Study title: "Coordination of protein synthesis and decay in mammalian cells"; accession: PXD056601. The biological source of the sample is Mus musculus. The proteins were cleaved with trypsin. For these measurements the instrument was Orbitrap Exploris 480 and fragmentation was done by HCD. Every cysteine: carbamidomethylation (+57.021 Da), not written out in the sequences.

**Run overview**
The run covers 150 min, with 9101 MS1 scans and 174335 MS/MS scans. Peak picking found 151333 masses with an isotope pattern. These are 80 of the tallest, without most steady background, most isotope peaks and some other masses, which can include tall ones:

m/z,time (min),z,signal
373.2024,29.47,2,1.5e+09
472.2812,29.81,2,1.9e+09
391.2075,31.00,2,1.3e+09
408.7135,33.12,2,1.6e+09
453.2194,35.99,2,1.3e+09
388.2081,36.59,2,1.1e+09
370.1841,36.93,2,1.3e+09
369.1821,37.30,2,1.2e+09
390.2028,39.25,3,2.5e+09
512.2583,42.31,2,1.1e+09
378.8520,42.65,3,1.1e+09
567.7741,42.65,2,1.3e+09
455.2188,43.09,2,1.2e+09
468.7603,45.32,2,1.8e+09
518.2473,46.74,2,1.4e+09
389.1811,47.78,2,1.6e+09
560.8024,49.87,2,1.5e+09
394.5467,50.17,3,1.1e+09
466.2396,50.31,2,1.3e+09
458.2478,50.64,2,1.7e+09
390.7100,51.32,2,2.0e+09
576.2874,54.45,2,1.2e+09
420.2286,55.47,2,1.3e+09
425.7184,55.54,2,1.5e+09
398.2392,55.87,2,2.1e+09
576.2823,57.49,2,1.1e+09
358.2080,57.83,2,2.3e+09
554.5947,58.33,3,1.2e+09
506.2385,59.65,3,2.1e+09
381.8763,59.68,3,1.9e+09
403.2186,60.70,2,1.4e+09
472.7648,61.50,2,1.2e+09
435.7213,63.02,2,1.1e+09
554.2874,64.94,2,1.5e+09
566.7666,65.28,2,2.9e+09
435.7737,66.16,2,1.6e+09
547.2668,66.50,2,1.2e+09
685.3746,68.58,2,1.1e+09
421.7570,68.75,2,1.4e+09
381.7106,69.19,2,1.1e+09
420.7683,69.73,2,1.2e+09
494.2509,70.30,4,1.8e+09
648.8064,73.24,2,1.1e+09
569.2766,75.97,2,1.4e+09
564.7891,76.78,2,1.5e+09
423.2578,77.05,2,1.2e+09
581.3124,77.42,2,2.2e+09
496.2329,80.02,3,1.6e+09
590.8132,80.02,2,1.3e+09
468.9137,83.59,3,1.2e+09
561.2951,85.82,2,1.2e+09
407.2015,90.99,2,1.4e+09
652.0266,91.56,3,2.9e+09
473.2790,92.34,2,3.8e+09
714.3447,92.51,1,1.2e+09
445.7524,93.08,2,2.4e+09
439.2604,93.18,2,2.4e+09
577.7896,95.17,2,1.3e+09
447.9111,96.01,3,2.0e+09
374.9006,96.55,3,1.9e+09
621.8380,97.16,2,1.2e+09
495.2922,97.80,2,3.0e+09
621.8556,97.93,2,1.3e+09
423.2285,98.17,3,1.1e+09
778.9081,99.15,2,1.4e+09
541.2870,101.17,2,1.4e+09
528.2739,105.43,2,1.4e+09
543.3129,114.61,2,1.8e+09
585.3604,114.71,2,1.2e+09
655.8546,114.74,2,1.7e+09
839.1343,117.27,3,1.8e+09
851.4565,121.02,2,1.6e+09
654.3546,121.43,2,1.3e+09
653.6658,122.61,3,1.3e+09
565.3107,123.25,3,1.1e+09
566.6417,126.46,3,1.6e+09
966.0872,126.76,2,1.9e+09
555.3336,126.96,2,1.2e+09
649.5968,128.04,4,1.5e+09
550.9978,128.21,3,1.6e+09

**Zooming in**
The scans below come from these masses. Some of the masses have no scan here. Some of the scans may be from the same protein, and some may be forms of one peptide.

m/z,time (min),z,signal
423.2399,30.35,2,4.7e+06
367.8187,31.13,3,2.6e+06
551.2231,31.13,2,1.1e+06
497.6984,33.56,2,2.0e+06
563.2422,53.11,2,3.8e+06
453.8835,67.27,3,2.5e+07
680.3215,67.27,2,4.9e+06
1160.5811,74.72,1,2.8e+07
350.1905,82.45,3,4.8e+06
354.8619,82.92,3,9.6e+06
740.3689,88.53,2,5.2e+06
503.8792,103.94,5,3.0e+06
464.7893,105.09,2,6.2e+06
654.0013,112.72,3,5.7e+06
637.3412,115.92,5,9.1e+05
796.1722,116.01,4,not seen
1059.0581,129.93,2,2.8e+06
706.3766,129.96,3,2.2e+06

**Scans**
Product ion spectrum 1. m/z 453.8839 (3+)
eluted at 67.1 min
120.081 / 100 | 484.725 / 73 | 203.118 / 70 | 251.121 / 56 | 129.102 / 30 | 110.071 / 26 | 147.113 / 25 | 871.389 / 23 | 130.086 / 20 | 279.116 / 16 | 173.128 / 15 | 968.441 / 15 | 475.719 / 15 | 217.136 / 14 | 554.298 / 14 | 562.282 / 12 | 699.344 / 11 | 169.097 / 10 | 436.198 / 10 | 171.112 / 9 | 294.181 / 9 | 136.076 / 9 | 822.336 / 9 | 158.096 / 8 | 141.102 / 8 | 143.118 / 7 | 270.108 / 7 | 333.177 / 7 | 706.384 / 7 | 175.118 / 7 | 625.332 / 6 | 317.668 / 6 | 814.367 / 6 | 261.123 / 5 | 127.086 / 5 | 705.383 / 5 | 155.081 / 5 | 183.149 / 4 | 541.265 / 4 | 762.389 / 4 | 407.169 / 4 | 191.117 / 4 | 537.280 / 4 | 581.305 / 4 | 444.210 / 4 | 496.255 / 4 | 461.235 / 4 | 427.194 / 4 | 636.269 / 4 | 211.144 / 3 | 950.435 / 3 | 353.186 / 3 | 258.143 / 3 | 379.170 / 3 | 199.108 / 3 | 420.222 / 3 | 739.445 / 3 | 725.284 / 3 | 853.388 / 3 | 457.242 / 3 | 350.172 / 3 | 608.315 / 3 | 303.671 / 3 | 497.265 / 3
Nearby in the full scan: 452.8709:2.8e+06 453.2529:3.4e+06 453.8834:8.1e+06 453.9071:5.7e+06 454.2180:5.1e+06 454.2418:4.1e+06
Proposed peptides:
  FMLPGDHTQGEK | 0.99
Fragment matches: imm. H = 110.071; imm. F = 120.081; int PG-CO = 127.086; y1-H2O = 129.102; y1-NH3 = 130.086; y1 = 147.113; int PG = 155.081; int LP-CO = 183.149; int LP = 211.144; a2 = 251.121; y2-H2O = 258.143; int PGD = 270.108; b2 = 279.116; y3 = 333.177; y6(2+) = 350.172; int PGDH = 407.169; y8-H2O(2+) = 427.194; y8(2+) = 436.198; y4-NH3 = 444.210; y4 = 461.235; y9-H2O(2+) = 475.719; y9(2+) = 484.725; y10(2+) = 541.265; y5 = 562.282; int PGDHTQ = 636.269; y6 = 699.344; y7 = 814.367; y8 = 871.389; y9-H2O = 950.435; y9 = 968.441

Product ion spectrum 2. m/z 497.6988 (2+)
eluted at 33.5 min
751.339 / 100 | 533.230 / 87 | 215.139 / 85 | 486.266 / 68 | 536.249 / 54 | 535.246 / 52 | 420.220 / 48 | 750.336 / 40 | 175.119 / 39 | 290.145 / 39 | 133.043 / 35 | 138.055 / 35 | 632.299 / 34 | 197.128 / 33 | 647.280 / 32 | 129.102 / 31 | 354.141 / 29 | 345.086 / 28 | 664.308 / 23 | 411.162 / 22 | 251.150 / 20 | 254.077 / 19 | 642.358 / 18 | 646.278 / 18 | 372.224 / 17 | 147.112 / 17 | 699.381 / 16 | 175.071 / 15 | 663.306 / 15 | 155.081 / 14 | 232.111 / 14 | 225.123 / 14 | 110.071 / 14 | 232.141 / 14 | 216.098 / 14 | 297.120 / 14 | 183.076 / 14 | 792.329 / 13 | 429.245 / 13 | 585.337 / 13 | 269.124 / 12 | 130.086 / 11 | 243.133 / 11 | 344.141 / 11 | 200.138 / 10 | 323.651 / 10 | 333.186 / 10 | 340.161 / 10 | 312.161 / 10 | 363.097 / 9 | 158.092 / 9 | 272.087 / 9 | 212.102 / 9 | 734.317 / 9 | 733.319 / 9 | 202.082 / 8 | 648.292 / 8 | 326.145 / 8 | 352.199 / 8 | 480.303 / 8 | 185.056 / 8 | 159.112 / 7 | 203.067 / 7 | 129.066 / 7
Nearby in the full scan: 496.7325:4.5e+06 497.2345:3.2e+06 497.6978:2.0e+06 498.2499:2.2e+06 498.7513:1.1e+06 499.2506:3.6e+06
Proposed peptides:
  DSCVGADDR | 0.99
Fragment matches: imm. C(cam) = 133.043; y1-NH3 = 158.092; a2 = 175.071; y1 = 175.119; b2-H2O = 185.056; b2 = 203.067; y2 = 290.145; b3-H2O = 345.086; b3 = 363.097; y5 = 533.230; y6 = 632.299; y7 = 792.329
Probably co-isolated: ELSQDSTGR [z=2] - y2 = 232.141; b2 = 243.133; y3 = 333.186; y4 = 420.220; y5 = 535.246; y6 = 663.306; y7 = 750.336

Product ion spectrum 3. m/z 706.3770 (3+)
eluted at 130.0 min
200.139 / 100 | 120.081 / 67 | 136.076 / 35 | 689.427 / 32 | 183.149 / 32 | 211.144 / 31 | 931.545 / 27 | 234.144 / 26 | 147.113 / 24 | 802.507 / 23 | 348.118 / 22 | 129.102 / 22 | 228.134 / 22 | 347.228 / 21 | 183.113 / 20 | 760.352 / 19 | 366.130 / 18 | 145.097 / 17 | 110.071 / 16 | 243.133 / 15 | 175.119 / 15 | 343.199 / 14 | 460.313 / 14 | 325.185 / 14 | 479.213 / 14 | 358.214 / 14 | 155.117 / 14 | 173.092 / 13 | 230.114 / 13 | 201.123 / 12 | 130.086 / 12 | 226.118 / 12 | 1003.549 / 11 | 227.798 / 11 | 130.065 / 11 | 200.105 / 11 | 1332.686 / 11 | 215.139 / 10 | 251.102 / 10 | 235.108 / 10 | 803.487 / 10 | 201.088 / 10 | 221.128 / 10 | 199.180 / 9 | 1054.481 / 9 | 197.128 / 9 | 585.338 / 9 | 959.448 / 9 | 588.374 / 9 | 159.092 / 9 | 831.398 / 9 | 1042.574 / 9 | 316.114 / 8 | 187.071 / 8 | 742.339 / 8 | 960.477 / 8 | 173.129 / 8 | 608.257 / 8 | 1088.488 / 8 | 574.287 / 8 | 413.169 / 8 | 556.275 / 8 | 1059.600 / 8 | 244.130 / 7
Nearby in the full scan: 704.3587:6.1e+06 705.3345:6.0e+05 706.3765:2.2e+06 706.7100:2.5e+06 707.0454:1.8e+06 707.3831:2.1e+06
Proposed peptides:
  NLPLFSEGEAQELTQILSK | 0.99
Fragment matches: imm. F = 120.081; y1-H2O = 129.102; y1-NH3 = 130.086; y1 = 147.113; int EA-CO = 173.092; int LS-CO = 173.129; int LS-H2O = 183.113; int LP-CO = 183.149; int EG = 187.071; int LT-H2O = 197.128; int AQ = 200.105; a2 = 200.139; int EA = 201.088; int LS = 201.123; int LP = 211.144; int LT = 215.139; b2 = 228.134; int TQ = 230.114; y2 = 234.144; int FS = 235.108; int EL = 243.133; int EGE = 316.114; b3 = 325.185; int LTQ = 343.199; y3 = 347.228; int PLF = 358.214; y4 = 460.313; int PLFSE = 574.287; b5 = 585.338; y5 = 588.374; y6 = 689.427; y7 = 802.507; y8 = 931.545; y9-NH3 = 1042.574; y9 = 1059.600

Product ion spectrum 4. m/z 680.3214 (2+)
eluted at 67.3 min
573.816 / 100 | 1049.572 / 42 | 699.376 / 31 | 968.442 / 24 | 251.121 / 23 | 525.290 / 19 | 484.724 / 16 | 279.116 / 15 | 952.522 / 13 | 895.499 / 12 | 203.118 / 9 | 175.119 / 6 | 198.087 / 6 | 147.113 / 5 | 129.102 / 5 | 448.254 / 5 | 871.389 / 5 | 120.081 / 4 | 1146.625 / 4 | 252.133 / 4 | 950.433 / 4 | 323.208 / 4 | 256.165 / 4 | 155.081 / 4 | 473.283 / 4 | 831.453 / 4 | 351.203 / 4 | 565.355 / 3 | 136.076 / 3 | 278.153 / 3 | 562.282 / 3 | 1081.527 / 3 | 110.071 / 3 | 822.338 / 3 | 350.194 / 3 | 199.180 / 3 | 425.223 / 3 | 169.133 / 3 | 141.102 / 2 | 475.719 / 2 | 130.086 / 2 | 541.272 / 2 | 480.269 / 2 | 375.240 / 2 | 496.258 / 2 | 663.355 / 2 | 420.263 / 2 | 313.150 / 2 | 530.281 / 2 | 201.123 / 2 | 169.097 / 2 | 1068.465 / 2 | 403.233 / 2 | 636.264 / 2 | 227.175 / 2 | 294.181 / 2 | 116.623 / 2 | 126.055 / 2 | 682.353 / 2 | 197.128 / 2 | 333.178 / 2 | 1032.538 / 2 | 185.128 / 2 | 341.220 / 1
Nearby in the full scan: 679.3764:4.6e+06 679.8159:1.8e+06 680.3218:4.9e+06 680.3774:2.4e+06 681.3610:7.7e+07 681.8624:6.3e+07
The same neutral mass as scan 1, at another charge and at about the same time. Shared peaks include scan 1's b2, y1, y3, y5, y8, y9, y9(2+) and y10(2+).
Proposed peptides:
  FMLPGDHTQGEK | 0.99
Fragment matches: imm. H = 110.071; imm. F = 120.081; y1-H2O = 129.102; y1-NH3 = 130.086; y1 = 147.113; a2 = 251.121; b2 = 279.116; y3 = 333.178; y9-H2O(2+) = 475.719; y9(2+) = 484.724; y10(2+) = 541.272; y5 = 562.282; y8 = 871.389; y9-H2O = 950.433; y9 = 968.442; y10 = 1081.527

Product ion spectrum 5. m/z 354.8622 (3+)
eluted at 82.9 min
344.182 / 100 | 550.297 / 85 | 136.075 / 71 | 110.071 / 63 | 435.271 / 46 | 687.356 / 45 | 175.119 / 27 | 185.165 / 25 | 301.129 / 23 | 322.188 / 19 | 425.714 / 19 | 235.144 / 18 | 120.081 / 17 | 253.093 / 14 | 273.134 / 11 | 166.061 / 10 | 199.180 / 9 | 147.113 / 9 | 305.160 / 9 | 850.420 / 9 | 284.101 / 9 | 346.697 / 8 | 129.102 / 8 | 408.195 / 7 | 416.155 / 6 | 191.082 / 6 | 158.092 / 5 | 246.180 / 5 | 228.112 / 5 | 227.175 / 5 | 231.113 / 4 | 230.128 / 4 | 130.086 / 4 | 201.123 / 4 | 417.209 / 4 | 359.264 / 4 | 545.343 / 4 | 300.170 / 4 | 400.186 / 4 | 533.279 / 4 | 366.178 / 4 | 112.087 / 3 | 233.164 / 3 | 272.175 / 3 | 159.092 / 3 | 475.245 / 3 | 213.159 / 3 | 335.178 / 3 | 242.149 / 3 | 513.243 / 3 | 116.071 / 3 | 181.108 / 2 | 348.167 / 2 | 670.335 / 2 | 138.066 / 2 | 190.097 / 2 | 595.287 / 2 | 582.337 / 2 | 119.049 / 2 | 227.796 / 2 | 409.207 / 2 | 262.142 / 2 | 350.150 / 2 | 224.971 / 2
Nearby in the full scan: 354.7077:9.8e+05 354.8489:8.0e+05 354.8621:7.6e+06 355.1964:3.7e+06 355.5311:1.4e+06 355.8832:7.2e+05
Proposed peptides:
  LVYHDLFR | 0.99
Fragment matches: imm. H = 110.071; imm. R-NH3 = 112.087; imm. F = 120.081; imm. Y = 136.075; y1-NH3 = 158.092; y1 = 175.119; a2 = 185.165; b2 = 213.159; int HD = 253.093; int YH-CO = 273.134; int YH = 301.129; y2-NH3 = 305.160; y2 = 322.188; y5-H2O(2+) = 335.178; y5(2+) = 344.182; int HDL = 366.178; int YHD = 416.155; y6(2+) = 425.714; y3 = 435.271; y7(2+) = 475.245; int HDLF = 513.243; y4 = 550.297; y5-NH3 = 670.335; y5 = 687.356; y6 = 850.420

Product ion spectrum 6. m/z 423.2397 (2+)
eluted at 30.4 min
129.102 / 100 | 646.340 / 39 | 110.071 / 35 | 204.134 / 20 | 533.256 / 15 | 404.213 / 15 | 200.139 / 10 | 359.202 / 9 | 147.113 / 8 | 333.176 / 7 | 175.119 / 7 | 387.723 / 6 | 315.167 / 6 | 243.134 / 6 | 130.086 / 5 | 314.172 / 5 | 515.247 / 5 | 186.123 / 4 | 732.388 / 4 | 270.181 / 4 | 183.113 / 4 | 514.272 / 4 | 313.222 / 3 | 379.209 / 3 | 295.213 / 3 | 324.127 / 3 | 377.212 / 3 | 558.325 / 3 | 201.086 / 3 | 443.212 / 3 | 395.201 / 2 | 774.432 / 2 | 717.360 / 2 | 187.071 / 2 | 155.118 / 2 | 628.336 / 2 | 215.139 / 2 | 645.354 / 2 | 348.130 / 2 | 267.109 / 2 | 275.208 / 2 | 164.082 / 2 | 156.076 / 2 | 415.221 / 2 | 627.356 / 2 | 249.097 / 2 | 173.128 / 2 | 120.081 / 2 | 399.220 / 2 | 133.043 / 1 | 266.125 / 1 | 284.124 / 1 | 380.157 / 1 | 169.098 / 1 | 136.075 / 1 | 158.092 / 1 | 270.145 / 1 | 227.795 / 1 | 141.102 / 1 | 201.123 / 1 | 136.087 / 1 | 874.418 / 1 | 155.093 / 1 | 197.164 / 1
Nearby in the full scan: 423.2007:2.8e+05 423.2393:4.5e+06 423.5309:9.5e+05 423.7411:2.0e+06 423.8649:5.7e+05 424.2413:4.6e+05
Proposed peptides:
  AKLEAEGK | 0.99
Fragment matches: y1-H2O = 129.102; y1-NH3 = 130.086; y1 = 147.113; b2-NH3 = 183.113; y2-H2O = 186.123; b2 = 200.139; y2 = 204.134; b3-H2O = 295.213; b3 = 313.222; int LEA = 314.172; y3-H2O = 315.167; y3 = 333.176; y7-NH3(2+) = 379.209; y7(2+) = 387.723; y4 = 404.213; int LEAE = 443.212; y5-H2O = 515.247; y5 = 533.256; y6 = 646.340; y7 = 774.432
Probably co-isolated: HQESCLHTTR [z=3] - y1 = 175.119; b2 = 266.125; y3 = 377.212; y4 = 514.272; y5 = 627.356; y7 = 874.418

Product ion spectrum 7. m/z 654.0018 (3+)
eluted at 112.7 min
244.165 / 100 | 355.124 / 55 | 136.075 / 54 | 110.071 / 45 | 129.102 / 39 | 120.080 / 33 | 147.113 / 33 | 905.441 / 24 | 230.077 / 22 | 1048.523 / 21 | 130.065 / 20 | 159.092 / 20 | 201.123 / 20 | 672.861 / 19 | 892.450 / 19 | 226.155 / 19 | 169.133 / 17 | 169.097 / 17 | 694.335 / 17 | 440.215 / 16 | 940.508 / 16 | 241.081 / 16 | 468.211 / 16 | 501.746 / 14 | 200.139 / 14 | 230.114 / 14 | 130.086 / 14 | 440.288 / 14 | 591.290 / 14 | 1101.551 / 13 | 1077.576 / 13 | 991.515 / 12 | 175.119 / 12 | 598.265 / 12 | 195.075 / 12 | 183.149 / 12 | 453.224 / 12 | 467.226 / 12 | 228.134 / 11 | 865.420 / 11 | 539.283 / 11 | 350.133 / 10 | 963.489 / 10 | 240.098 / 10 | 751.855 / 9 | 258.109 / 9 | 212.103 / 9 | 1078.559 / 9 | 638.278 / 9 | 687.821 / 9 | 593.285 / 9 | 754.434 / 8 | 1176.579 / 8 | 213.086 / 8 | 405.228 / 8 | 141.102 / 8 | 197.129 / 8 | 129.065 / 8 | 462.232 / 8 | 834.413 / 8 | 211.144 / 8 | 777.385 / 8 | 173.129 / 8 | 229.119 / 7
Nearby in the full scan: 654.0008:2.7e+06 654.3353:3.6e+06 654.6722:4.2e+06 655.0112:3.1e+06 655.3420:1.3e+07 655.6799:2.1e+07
Proposed peptides:
  QENLMPAVHWWQPVPK | 0.99
Fragment matches: imm. H = 110.071; y1-H2O = 129.102; y1-NH3 = 130.086; int PA-CO = 141.102; y1 = 147.113; imm. W = 159.092; int PA = 169.097; int PV-CO = 169.133; int PV = 197.129; int NL-CO = 200.139; y2-H2O = 226.155; int NL = 228.134; a2 = 230.114; b2-H2O = 240.098; b2-NH3 = 241.081; y2 = 244.165; b2 = 258.109; b3-NH3 = 355.124; y4 = 440.288; b4-H2O = 467.226; b4-NH3 = 468.211; b9-H2O(2+) = 501.746; y8(2+) = 539.283; b5-H2O = 598.265; y11(2+) = 672.861; b11-H2O(2+) = 687.821; b12-H2O(2+) = 751.855; y6 = 754.434; int PAVHWW = 777.385; b8-H2O = 865.420; y7 = 940.508; y8 = 1077.576

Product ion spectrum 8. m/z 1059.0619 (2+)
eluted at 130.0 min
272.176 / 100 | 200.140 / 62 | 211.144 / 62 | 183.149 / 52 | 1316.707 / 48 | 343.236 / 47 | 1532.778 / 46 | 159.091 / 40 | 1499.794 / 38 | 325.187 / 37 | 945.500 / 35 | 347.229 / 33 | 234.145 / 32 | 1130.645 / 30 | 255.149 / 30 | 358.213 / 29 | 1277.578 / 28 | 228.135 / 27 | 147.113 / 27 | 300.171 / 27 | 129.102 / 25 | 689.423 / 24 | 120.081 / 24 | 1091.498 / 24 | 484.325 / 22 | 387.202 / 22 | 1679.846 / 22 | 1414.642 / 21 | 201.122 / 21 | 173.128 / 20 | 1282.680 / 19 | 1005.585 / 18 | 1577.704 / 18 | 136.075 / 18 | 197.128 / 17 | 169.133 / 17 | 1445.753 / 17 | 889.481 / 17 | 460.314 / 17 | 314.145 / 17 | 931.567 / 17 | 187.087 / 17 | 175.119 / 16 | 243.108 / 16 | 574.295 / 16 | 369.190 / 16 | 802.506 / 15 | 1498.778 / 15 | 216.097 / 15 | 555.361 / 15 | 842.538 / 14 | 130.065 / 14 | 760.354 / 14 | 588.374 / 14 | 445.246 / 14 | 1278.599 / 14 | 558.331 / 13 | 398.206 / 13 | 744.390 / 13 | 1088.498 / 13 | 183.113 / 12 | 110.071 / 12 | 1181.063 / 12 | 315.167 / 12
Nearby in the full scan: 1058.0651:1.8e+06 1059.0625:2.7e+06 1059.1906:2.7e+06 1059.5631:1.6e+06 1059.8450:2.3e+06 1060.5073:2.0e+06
Same neutral mass as scan 3, in a different charge state and at about the same time. Recurring here: scan 3's b3, y1, y2, y3, y4, y5, y6 and y7.
Proposed peptides:
  NLPLFSEGEAQELTQILSK | 0.99
Fragment matches: imm. F = 120.081; y1-H2O = 129.102; y1 = 147.113; a2 = 200.140; b2 = 228.135; y2 = 234.145; b3 = 325.187; y3 = 347.229; int PLF = 358.213; int PLFS = 445.246; y4 = 460.314; y5 = 588.374; y6 = 689.423; y7 = 802.506; y17(2+) = 945.500; y10 = 1130.645; y12 = 1316.707; y13 = 1445.753; y14 = 1532.778; y15 = 1679.846
Probably co-isolated: WISLNTVALVTDNAVYHWSMEGESQPVK [z=3] - b2 = 300.171; y3 = 343.236; b3 = 387.202; y7 = 744.390; y10 = 1091.498; y11 = 1277.578; y12 = 1414.642; y13 = 1577.704

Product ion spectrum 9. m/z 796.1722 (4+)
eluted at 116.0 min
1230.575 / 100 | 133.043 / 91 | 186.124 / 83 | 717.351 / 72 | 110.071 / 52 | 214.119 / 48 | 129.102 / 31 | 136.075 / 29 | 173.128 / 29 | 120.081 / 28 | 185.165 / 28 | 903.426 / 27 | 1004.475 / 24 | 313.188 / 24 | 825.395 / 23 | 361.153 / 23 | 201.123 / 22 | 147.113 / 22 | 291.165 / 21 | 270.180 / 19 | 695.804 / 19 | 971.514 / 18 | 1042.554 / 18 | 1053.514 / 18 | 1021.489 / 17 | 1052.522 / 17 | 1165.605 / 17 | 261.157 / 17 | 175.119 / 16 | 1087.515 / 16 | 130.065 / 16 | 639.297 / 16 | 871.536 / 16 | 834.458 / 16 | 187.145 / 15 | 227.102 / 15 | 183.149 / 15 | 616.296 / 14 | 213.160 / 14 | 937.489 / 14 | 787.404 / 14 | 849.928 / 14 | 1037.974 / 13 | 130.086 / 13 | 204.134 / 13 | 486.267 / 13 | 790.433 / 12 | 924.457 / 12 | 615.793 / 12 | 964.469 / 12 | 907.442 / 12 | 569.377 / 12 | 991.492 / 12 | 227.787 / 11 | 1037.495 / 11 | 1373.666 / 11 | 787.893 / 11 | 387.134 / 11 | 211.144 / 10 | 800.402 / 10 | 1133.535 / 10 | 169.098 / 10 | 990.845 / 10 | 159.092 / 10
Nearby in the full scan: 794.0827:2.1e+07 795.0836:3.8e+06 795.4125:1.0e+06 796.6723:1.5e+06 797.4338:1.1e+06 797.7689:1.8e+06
Proposed peptides:
  VLGLLHEELHGPGSMGALNTLAHTEVTLSGK | 0.90
Fragment matches: imm. H = 110.071; y1-H2O = 129.102; y1-NH3 = 130.086; y1 = 147.113; a2 = 185.165; y2-H2O = 186.124; y2 = 204.134; b2 = 213.160; b3 = 270.180; y3 = 291.165; y9(2+) = 486.267; y8 = 834.458; b17(2+) = 849.928; y9 = 971.514; y10 = 1042.554; b23-H2O(2+) = 1165.605

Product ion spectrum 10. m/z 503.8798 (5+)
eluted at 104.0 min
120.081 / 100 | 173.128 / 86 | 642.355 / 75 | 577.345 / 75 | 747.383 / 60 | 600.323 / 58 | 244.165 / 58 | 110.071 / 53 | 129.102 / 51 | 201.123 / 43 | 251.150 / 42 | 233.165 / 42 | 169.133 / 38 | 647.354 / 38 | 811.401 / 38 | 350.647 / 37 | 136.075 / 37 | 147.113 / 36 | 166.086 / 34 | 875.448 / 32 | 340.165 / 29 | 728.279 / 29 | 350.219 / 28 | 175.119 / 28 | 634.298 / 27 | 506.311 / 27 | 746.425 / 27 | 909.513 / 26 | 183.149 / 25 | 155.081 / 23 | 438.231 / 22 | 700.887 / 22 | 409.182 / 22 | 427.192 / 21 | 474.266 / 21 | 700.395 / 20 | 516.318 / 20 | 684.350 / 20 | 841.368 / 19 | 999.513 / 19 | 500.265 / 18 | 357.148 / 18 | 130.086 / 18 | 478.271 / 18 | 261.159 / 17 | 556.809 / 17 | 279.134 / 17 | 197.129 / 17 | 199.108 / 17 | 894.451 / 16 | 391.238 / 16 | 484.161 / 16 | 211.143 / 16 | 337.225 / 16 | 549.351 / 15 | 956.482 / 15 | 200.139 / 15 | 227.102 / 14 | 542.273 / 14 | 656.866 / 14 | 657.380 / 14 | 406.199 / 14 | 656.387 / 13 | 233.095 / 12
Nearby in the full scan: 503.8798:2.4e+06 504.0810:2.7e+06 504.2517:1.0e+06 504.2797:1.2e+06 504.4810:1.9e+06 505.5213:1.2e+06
Proposed peptides:
  LHVVGAPGGQSLSLSLDDLHKFPK | 0.99
Fragment matches: imm. H = 110.071; imm. F = 120.081; y1-H2O = 129.102; y1-NH3 = 130.086; y1 = 147.113; y2 = 244.165; b2 = 251.150; b3 = 350.219; y3 = 391.238; int PGGQS = 427.192; y8(2+) = 500.265; b5 = 506.311; a6 = 549.351; y9(2+) = 556.809; b6 = 577.345; y10(2+) = 600.323; y5 = 656.387; y11(2+) = 656.866

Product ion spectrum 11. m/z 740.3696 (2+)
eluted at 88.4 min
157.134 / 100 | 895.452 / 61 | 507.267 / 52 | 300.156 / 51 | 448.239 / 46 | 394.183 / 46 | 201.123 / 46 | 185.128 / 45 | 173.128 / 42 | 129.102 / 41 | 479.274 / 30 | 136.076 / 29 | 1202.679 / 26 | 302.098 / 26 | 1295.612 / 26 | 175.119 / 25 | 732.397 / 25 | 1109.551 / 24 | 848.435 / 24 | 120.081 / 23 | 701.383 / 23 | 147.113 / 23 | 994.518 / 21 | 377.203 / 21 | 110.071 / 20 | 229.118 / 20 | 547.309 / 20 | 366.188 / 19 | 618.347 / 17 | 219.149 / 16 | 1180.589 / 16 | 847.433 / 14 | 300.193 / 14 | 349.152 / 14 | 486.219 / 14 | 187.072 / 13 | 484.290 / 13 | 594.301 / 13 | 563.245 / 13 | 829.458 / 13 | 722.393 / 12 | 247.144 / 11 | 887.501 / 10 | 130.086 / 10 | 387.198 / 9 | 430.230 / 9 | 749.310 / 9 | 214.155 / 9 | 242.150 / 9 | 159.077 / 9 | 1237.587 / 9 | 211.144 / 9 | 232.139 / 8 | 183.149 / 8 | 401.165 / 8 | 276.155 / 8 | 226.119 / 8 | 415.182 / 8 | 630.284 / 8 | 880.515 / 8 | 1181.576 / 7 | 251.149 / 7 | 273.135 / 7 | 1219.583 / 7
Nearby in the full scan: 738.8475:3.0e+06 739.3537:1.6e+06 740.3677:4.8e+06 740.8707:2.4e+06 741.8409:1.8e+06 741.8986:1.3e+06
Proposed peptides:
  ALDADVYNAVATEK | 0.99
Fragment matches: y1-H2O = 129.102; y1-NH3 = 130.086; imm. Y = 136.076; y1 = 147.113; a2 = 157.134; int DA-CO = 159.077; b2 = 185.128; int DA = 187.072; int LD-CO = 201.123; int LD = 229.118; int AVA = 242.150; y2 = 276.155; b3 = 300.156; int DAD = 302.098; int YNA = 349.152; y3 = 377.203; int DADV = 401.165; int LDAD = 415.182; y4-H2O = 430.230; y4 = 448.239; b5 = 486.219; y5 = 547.309; y6 = 618.347; y8 = 895.452; y9 = 994.518; y10 = 1109.551; y11 = 1180.589; y12 = 1295.612

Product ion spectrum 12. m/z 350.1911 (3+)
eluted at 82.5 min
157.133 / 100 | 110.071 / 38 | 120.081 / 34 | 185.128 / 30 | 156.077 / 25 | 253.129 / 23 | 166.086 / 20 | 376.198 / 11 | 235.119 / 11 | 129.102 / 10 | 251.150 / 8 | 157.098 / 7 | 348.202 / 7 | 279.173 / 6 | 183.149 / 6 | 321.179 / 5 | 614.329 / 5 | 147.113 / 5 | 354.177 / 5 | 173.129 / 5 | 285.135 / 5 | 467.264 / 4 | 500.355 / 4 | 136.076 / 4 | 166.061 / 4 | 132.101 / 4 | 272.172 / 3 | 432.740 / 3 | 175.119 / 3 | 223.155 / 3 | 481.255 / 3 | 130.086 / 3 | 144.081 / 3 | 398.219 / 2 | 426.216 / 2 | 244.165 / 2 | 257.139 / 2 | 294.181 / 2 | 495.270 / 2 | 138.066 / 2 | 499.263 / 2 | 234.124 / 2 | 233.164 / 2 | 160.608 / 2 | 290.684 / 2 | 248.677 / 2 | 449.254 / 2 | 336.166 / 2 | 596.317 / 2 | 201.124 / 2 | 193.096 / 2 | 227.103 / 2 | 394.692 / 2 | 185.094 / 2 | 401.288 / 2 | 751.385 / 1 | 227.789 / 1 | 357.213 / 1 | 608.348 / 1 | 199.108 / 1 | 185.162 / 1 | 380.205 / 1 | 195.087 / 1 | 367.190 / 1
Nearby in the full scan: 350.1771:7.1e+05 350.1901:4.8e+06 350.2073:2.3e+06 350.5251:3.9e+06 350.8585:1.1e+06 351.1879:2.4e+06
Proposed peptides:
  SPLHFLTPH | 0.99
Fragment matches: imm. H = 110.071; imm. F = 120.081; y1-H2O = 138.066; y1 = 156.077; a2 = 157.098; b2 = 185.094; y2-H2O = 235.119; y2 = 253.129; y8(3+) = 321.179; y3-H2O = 336.166; b6(2+) = 348.202; y3 = 354.177; y6-H2O(2+) = 367.190; y6(2+) = 376.198; int LHF = 398.219; y7(2+) = 432.740; y4-H2O = 449.254; y4 = 467.264; int PLHF = 495.270; int HFLT = 499.263; y5-H2O = 596.317; y5 = 614.329; y6 = 751.385

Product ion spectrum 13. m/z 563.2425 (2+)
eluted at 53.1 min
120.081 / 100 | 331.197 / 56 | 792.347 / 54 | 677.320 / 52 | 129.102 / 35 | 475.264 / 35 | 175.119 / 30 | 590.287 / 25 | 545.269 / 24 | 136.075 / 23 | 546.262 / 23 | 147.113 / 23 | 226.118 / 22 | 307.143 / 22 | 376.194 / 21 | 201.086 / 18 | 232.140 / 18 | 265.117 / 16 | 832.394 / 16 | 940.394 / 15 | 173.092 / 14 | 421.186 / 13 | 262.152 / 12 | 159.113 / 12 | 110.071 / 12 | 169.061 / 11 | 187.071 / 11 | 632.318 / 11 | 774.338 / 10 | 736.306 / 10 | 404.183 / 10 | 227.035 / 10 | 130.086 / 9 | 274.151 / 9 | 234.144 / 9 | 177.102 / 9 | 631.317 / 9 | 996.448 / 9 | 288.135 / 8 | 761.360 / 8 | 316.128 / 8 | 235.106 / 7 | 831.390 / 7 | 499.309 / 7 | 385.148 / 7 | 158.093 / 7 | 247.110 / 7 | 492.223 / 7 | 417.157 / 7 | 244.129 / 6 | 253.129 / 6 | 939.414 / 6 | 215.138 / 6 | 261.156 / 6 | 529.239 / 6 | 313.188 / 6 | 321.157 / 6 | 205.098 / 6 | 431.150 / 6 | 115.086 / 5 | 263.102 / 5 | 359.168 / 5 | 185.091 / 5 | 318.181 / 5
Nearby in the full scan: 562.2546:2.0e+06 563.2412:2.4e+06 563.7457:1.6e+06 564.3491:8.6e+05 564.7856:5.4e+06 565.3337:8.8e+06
Proposed peptides:
  EGFDSDVNSR | 0.99
Fragment matches: imm. F = 120.081; y1-NH3 = 158.093; b2-H2O = 169.061; y1 = 175.119; int GF-CO = 177.102; b2 = 187.071; int GF = 205.098; int FD-CO = 235.106; y2 = 262.152; int FD = 263.102; b3-H2O = 316.128; y3-NH3 = 359.168; y3 = 376.194; b4-H2O = 431.150; y4 = 475.264; y5 = 590.287; y6 = 677.320; y7-H2O = 774.338; y7 = 792.347; y8 = 939.414; y9 = 996.448

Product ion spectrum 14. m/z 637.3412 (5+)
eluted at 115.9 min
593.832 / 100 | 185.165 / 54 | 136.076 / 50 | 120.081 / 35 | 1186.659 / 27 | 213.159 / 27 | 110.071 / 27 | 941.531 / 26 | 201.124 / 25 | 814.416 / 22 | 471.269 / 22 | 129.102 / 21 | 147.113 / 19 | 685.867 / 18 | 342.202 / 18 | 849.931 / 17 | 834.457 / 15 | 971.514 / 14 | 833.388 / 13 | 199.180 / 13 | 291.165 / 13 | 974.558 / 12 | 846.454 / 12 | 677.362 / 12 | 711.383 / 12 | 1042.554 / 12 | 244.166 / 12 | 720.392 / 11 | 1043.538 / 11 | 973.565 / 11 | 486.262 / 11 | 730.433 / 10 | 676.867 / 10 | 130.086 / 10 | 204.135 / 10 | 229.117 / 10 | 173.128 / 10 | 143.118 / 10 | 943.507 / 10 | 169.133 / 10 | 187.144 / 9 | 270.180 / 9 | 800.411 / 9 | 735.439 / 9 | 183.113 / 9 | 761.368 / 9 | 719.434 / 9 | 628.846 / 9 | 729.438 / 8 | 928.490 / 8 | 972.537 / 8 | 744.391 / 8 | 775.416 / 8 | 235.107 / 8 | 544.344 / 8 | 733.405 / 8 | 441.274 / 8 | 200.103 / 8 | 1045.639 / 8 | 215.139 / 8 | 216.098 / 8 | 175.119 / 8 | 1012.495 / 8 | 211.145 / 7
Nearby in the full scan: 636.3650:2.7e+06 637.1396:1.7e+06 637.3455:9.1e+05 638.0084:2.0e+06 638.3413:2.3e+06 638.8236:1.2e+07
Proposed peptides:
  VLGLLHEELHGPGSMGALNTLAHTEVTLSGK via the M+1 peak | 0.98
Fragment matches: imm. H = 110.071; y1-H2O = 129.102; y1-NH3 = 130.086; y1 = 147.113; a2 = 185.165; y2 = 204.135; b2 = 213.159; b3 = 270.180; y3 = 291.165; y9(2+) = 486.262; y12(2+) = 628.846; b13(2+) = 676.867; y13-NH3(2+) = 677.362; y13(2+) = 685.867; b14-H2O(2+) = 711.383; b14(2+) = 720.392; y7 = 733.405; b16(2+) = 814.416; y8 = 834.457; b17(2+) = 849.931; y9 = 971.514; y21-NH3(2+) = 1012.495; y10 = 1042.554

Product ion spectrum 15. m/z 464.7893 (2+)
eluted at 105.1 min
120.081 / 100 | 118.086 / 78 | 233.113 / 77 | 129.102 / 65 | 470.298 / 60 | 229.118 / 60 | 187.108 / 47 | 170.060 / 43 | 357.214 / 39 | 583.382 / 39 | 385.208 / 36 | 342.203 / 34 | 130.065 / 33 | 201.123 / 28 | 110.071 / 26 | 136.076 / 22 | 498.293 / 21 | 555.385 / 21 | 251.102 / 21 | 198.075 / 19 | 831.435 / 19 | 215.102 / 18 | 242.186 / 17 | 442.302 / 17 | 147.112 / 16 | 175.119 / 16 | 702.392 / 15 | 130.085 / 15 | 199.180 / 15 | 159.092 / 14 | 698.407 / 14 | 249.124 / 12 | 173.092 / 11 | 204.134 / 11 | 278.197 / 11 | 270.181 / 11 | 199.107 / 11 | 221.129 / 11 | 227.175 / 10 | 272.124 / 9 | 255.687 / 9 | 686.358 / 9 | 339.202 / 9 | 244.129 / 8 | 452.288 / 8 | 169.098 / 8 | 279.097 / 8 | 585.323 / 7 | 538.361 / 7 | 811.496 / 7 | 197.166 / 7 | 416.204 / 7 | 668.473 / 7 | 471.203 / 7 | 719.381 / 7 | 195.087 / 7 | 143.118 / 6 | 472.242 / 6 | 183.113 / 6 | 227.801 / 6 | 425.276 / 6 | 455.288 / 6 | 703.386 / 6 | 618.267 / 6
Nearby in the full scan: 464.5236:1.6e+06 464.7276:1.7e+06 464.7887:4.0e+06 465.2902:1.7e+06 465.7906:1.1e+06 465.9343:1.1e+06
Proposed peptides:
  LKDIILDV | 0.99
Fragment matches: y1 = 118.086; y2-H2O = 215.102; y2 = 233.113; b2 = 242.186; b3-H2O = 339.202; int DII = 342.203; b3 = 357.214; a4 = 442.302; b4-H2O = 452.288; int DIIL = 455.288; b4 = 470.298; a5 = 555.385; b5 = 583.382; b7 = 811.496

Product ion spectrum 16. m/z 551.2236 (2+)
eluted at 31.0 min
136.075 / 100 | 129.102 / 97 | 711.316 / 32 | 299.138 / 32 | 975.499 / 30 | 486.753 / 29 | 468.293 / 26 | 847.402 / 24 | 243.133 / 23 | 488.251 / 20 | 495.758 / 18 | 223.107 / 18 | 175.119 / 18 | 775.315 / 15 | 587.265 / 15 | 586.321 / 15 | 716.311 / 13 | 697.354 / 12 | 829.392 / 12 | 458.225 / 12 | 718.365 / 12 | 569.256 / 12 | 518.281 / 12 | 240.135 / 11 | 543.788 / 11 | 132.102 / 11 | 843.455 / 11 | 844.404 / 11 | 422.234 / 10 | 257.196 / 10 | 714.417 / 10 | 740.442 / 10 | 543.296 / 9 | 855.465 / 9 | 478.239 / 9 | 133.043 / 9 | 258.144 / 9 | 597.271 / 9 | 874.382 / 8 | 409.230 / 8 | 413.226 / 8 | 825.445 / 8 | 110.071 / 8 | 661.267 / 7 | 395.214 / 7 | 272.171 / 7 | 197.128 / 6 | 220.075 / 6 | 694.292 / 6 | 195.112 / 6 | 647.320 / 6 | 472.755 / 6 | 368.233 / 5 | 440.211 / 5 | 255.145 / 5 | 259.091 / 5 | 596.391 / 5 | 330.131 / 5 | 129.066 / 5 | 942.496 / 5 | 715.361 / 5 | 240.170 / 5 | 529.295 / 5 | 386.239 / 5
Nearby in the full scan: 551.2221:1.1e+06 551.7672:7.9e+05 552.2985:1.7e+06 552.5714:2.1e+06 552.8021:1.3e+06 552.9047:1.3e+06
Proposed peptides:
  YYNSDM(ox)HR | 0.90
Fragment matches: imm. H = 110.071; imm. Y = 136.075; y1 = 175.119; a2 = 299.138; y3-CH4SO = 395.214; y5-CH4SO = 597.271; y5 = 661.267; y6-CH4SO = 711.316; y6 = 775.315; y7-CH4SO = 874.382

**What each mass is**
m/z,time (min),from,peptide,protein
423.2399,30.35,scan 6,AKLEAEGK,Nfya
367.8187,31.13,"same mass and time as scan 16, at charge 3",YYNSDM(ox)HR,Srm
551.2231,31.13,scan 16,YYNSDM(ox)HR,Srm
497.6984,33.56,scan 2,DSCVGADDR,Spryd4
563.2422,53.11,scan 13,EGFDSDVNSR,Elp5
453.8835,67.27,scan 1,FMLPGDHTQGEK,Steap3
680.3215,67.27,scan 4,FMLPGDHTQGEK,Steap3
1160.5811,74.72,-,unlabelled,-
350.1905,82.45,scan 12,SPLHFLTPH,Rlig1
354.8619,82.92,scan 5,LVYHDLFR,Elp5
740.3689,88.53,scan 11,ALDADVYNAVATEK,Rlig1
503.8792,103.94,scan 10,LHVVGAPGGQSLSLSLDDLHKFPK,Suox
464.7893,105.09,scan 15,LKDIILDV,Rlig1
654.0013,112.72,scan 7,QENLMPAVHWWQPVPK,Sumf2
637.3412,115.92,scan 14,VLGLLHEELHGPGSMGALNTLAHTEVTLSGK via the M+1 peak,Elp5
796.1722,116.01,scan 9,VLGLLHEELHGPGSMGALNTLAHTEVTLSGK,Elp5
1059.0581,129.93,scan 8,NLPLFSEGEAQELTQILSK,Snap47
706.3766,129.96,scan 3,NLPLFSEGEAQELTQILSK,Snap47

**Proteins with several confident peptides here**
- Scans 5, 9, 13 and 14: 3 peptides of Elongator complex protein 5 (Elp5, Q99L85). These scans cover residues 54-71 and 147-177 of its 300 residues.
- Scans 11, 12 and 15: 3 peptides of RNA ligase 1 (Rlig1, Q8BHN7). These scans cover residues 44-57, 213-221 and 320-327 of its 327 residues.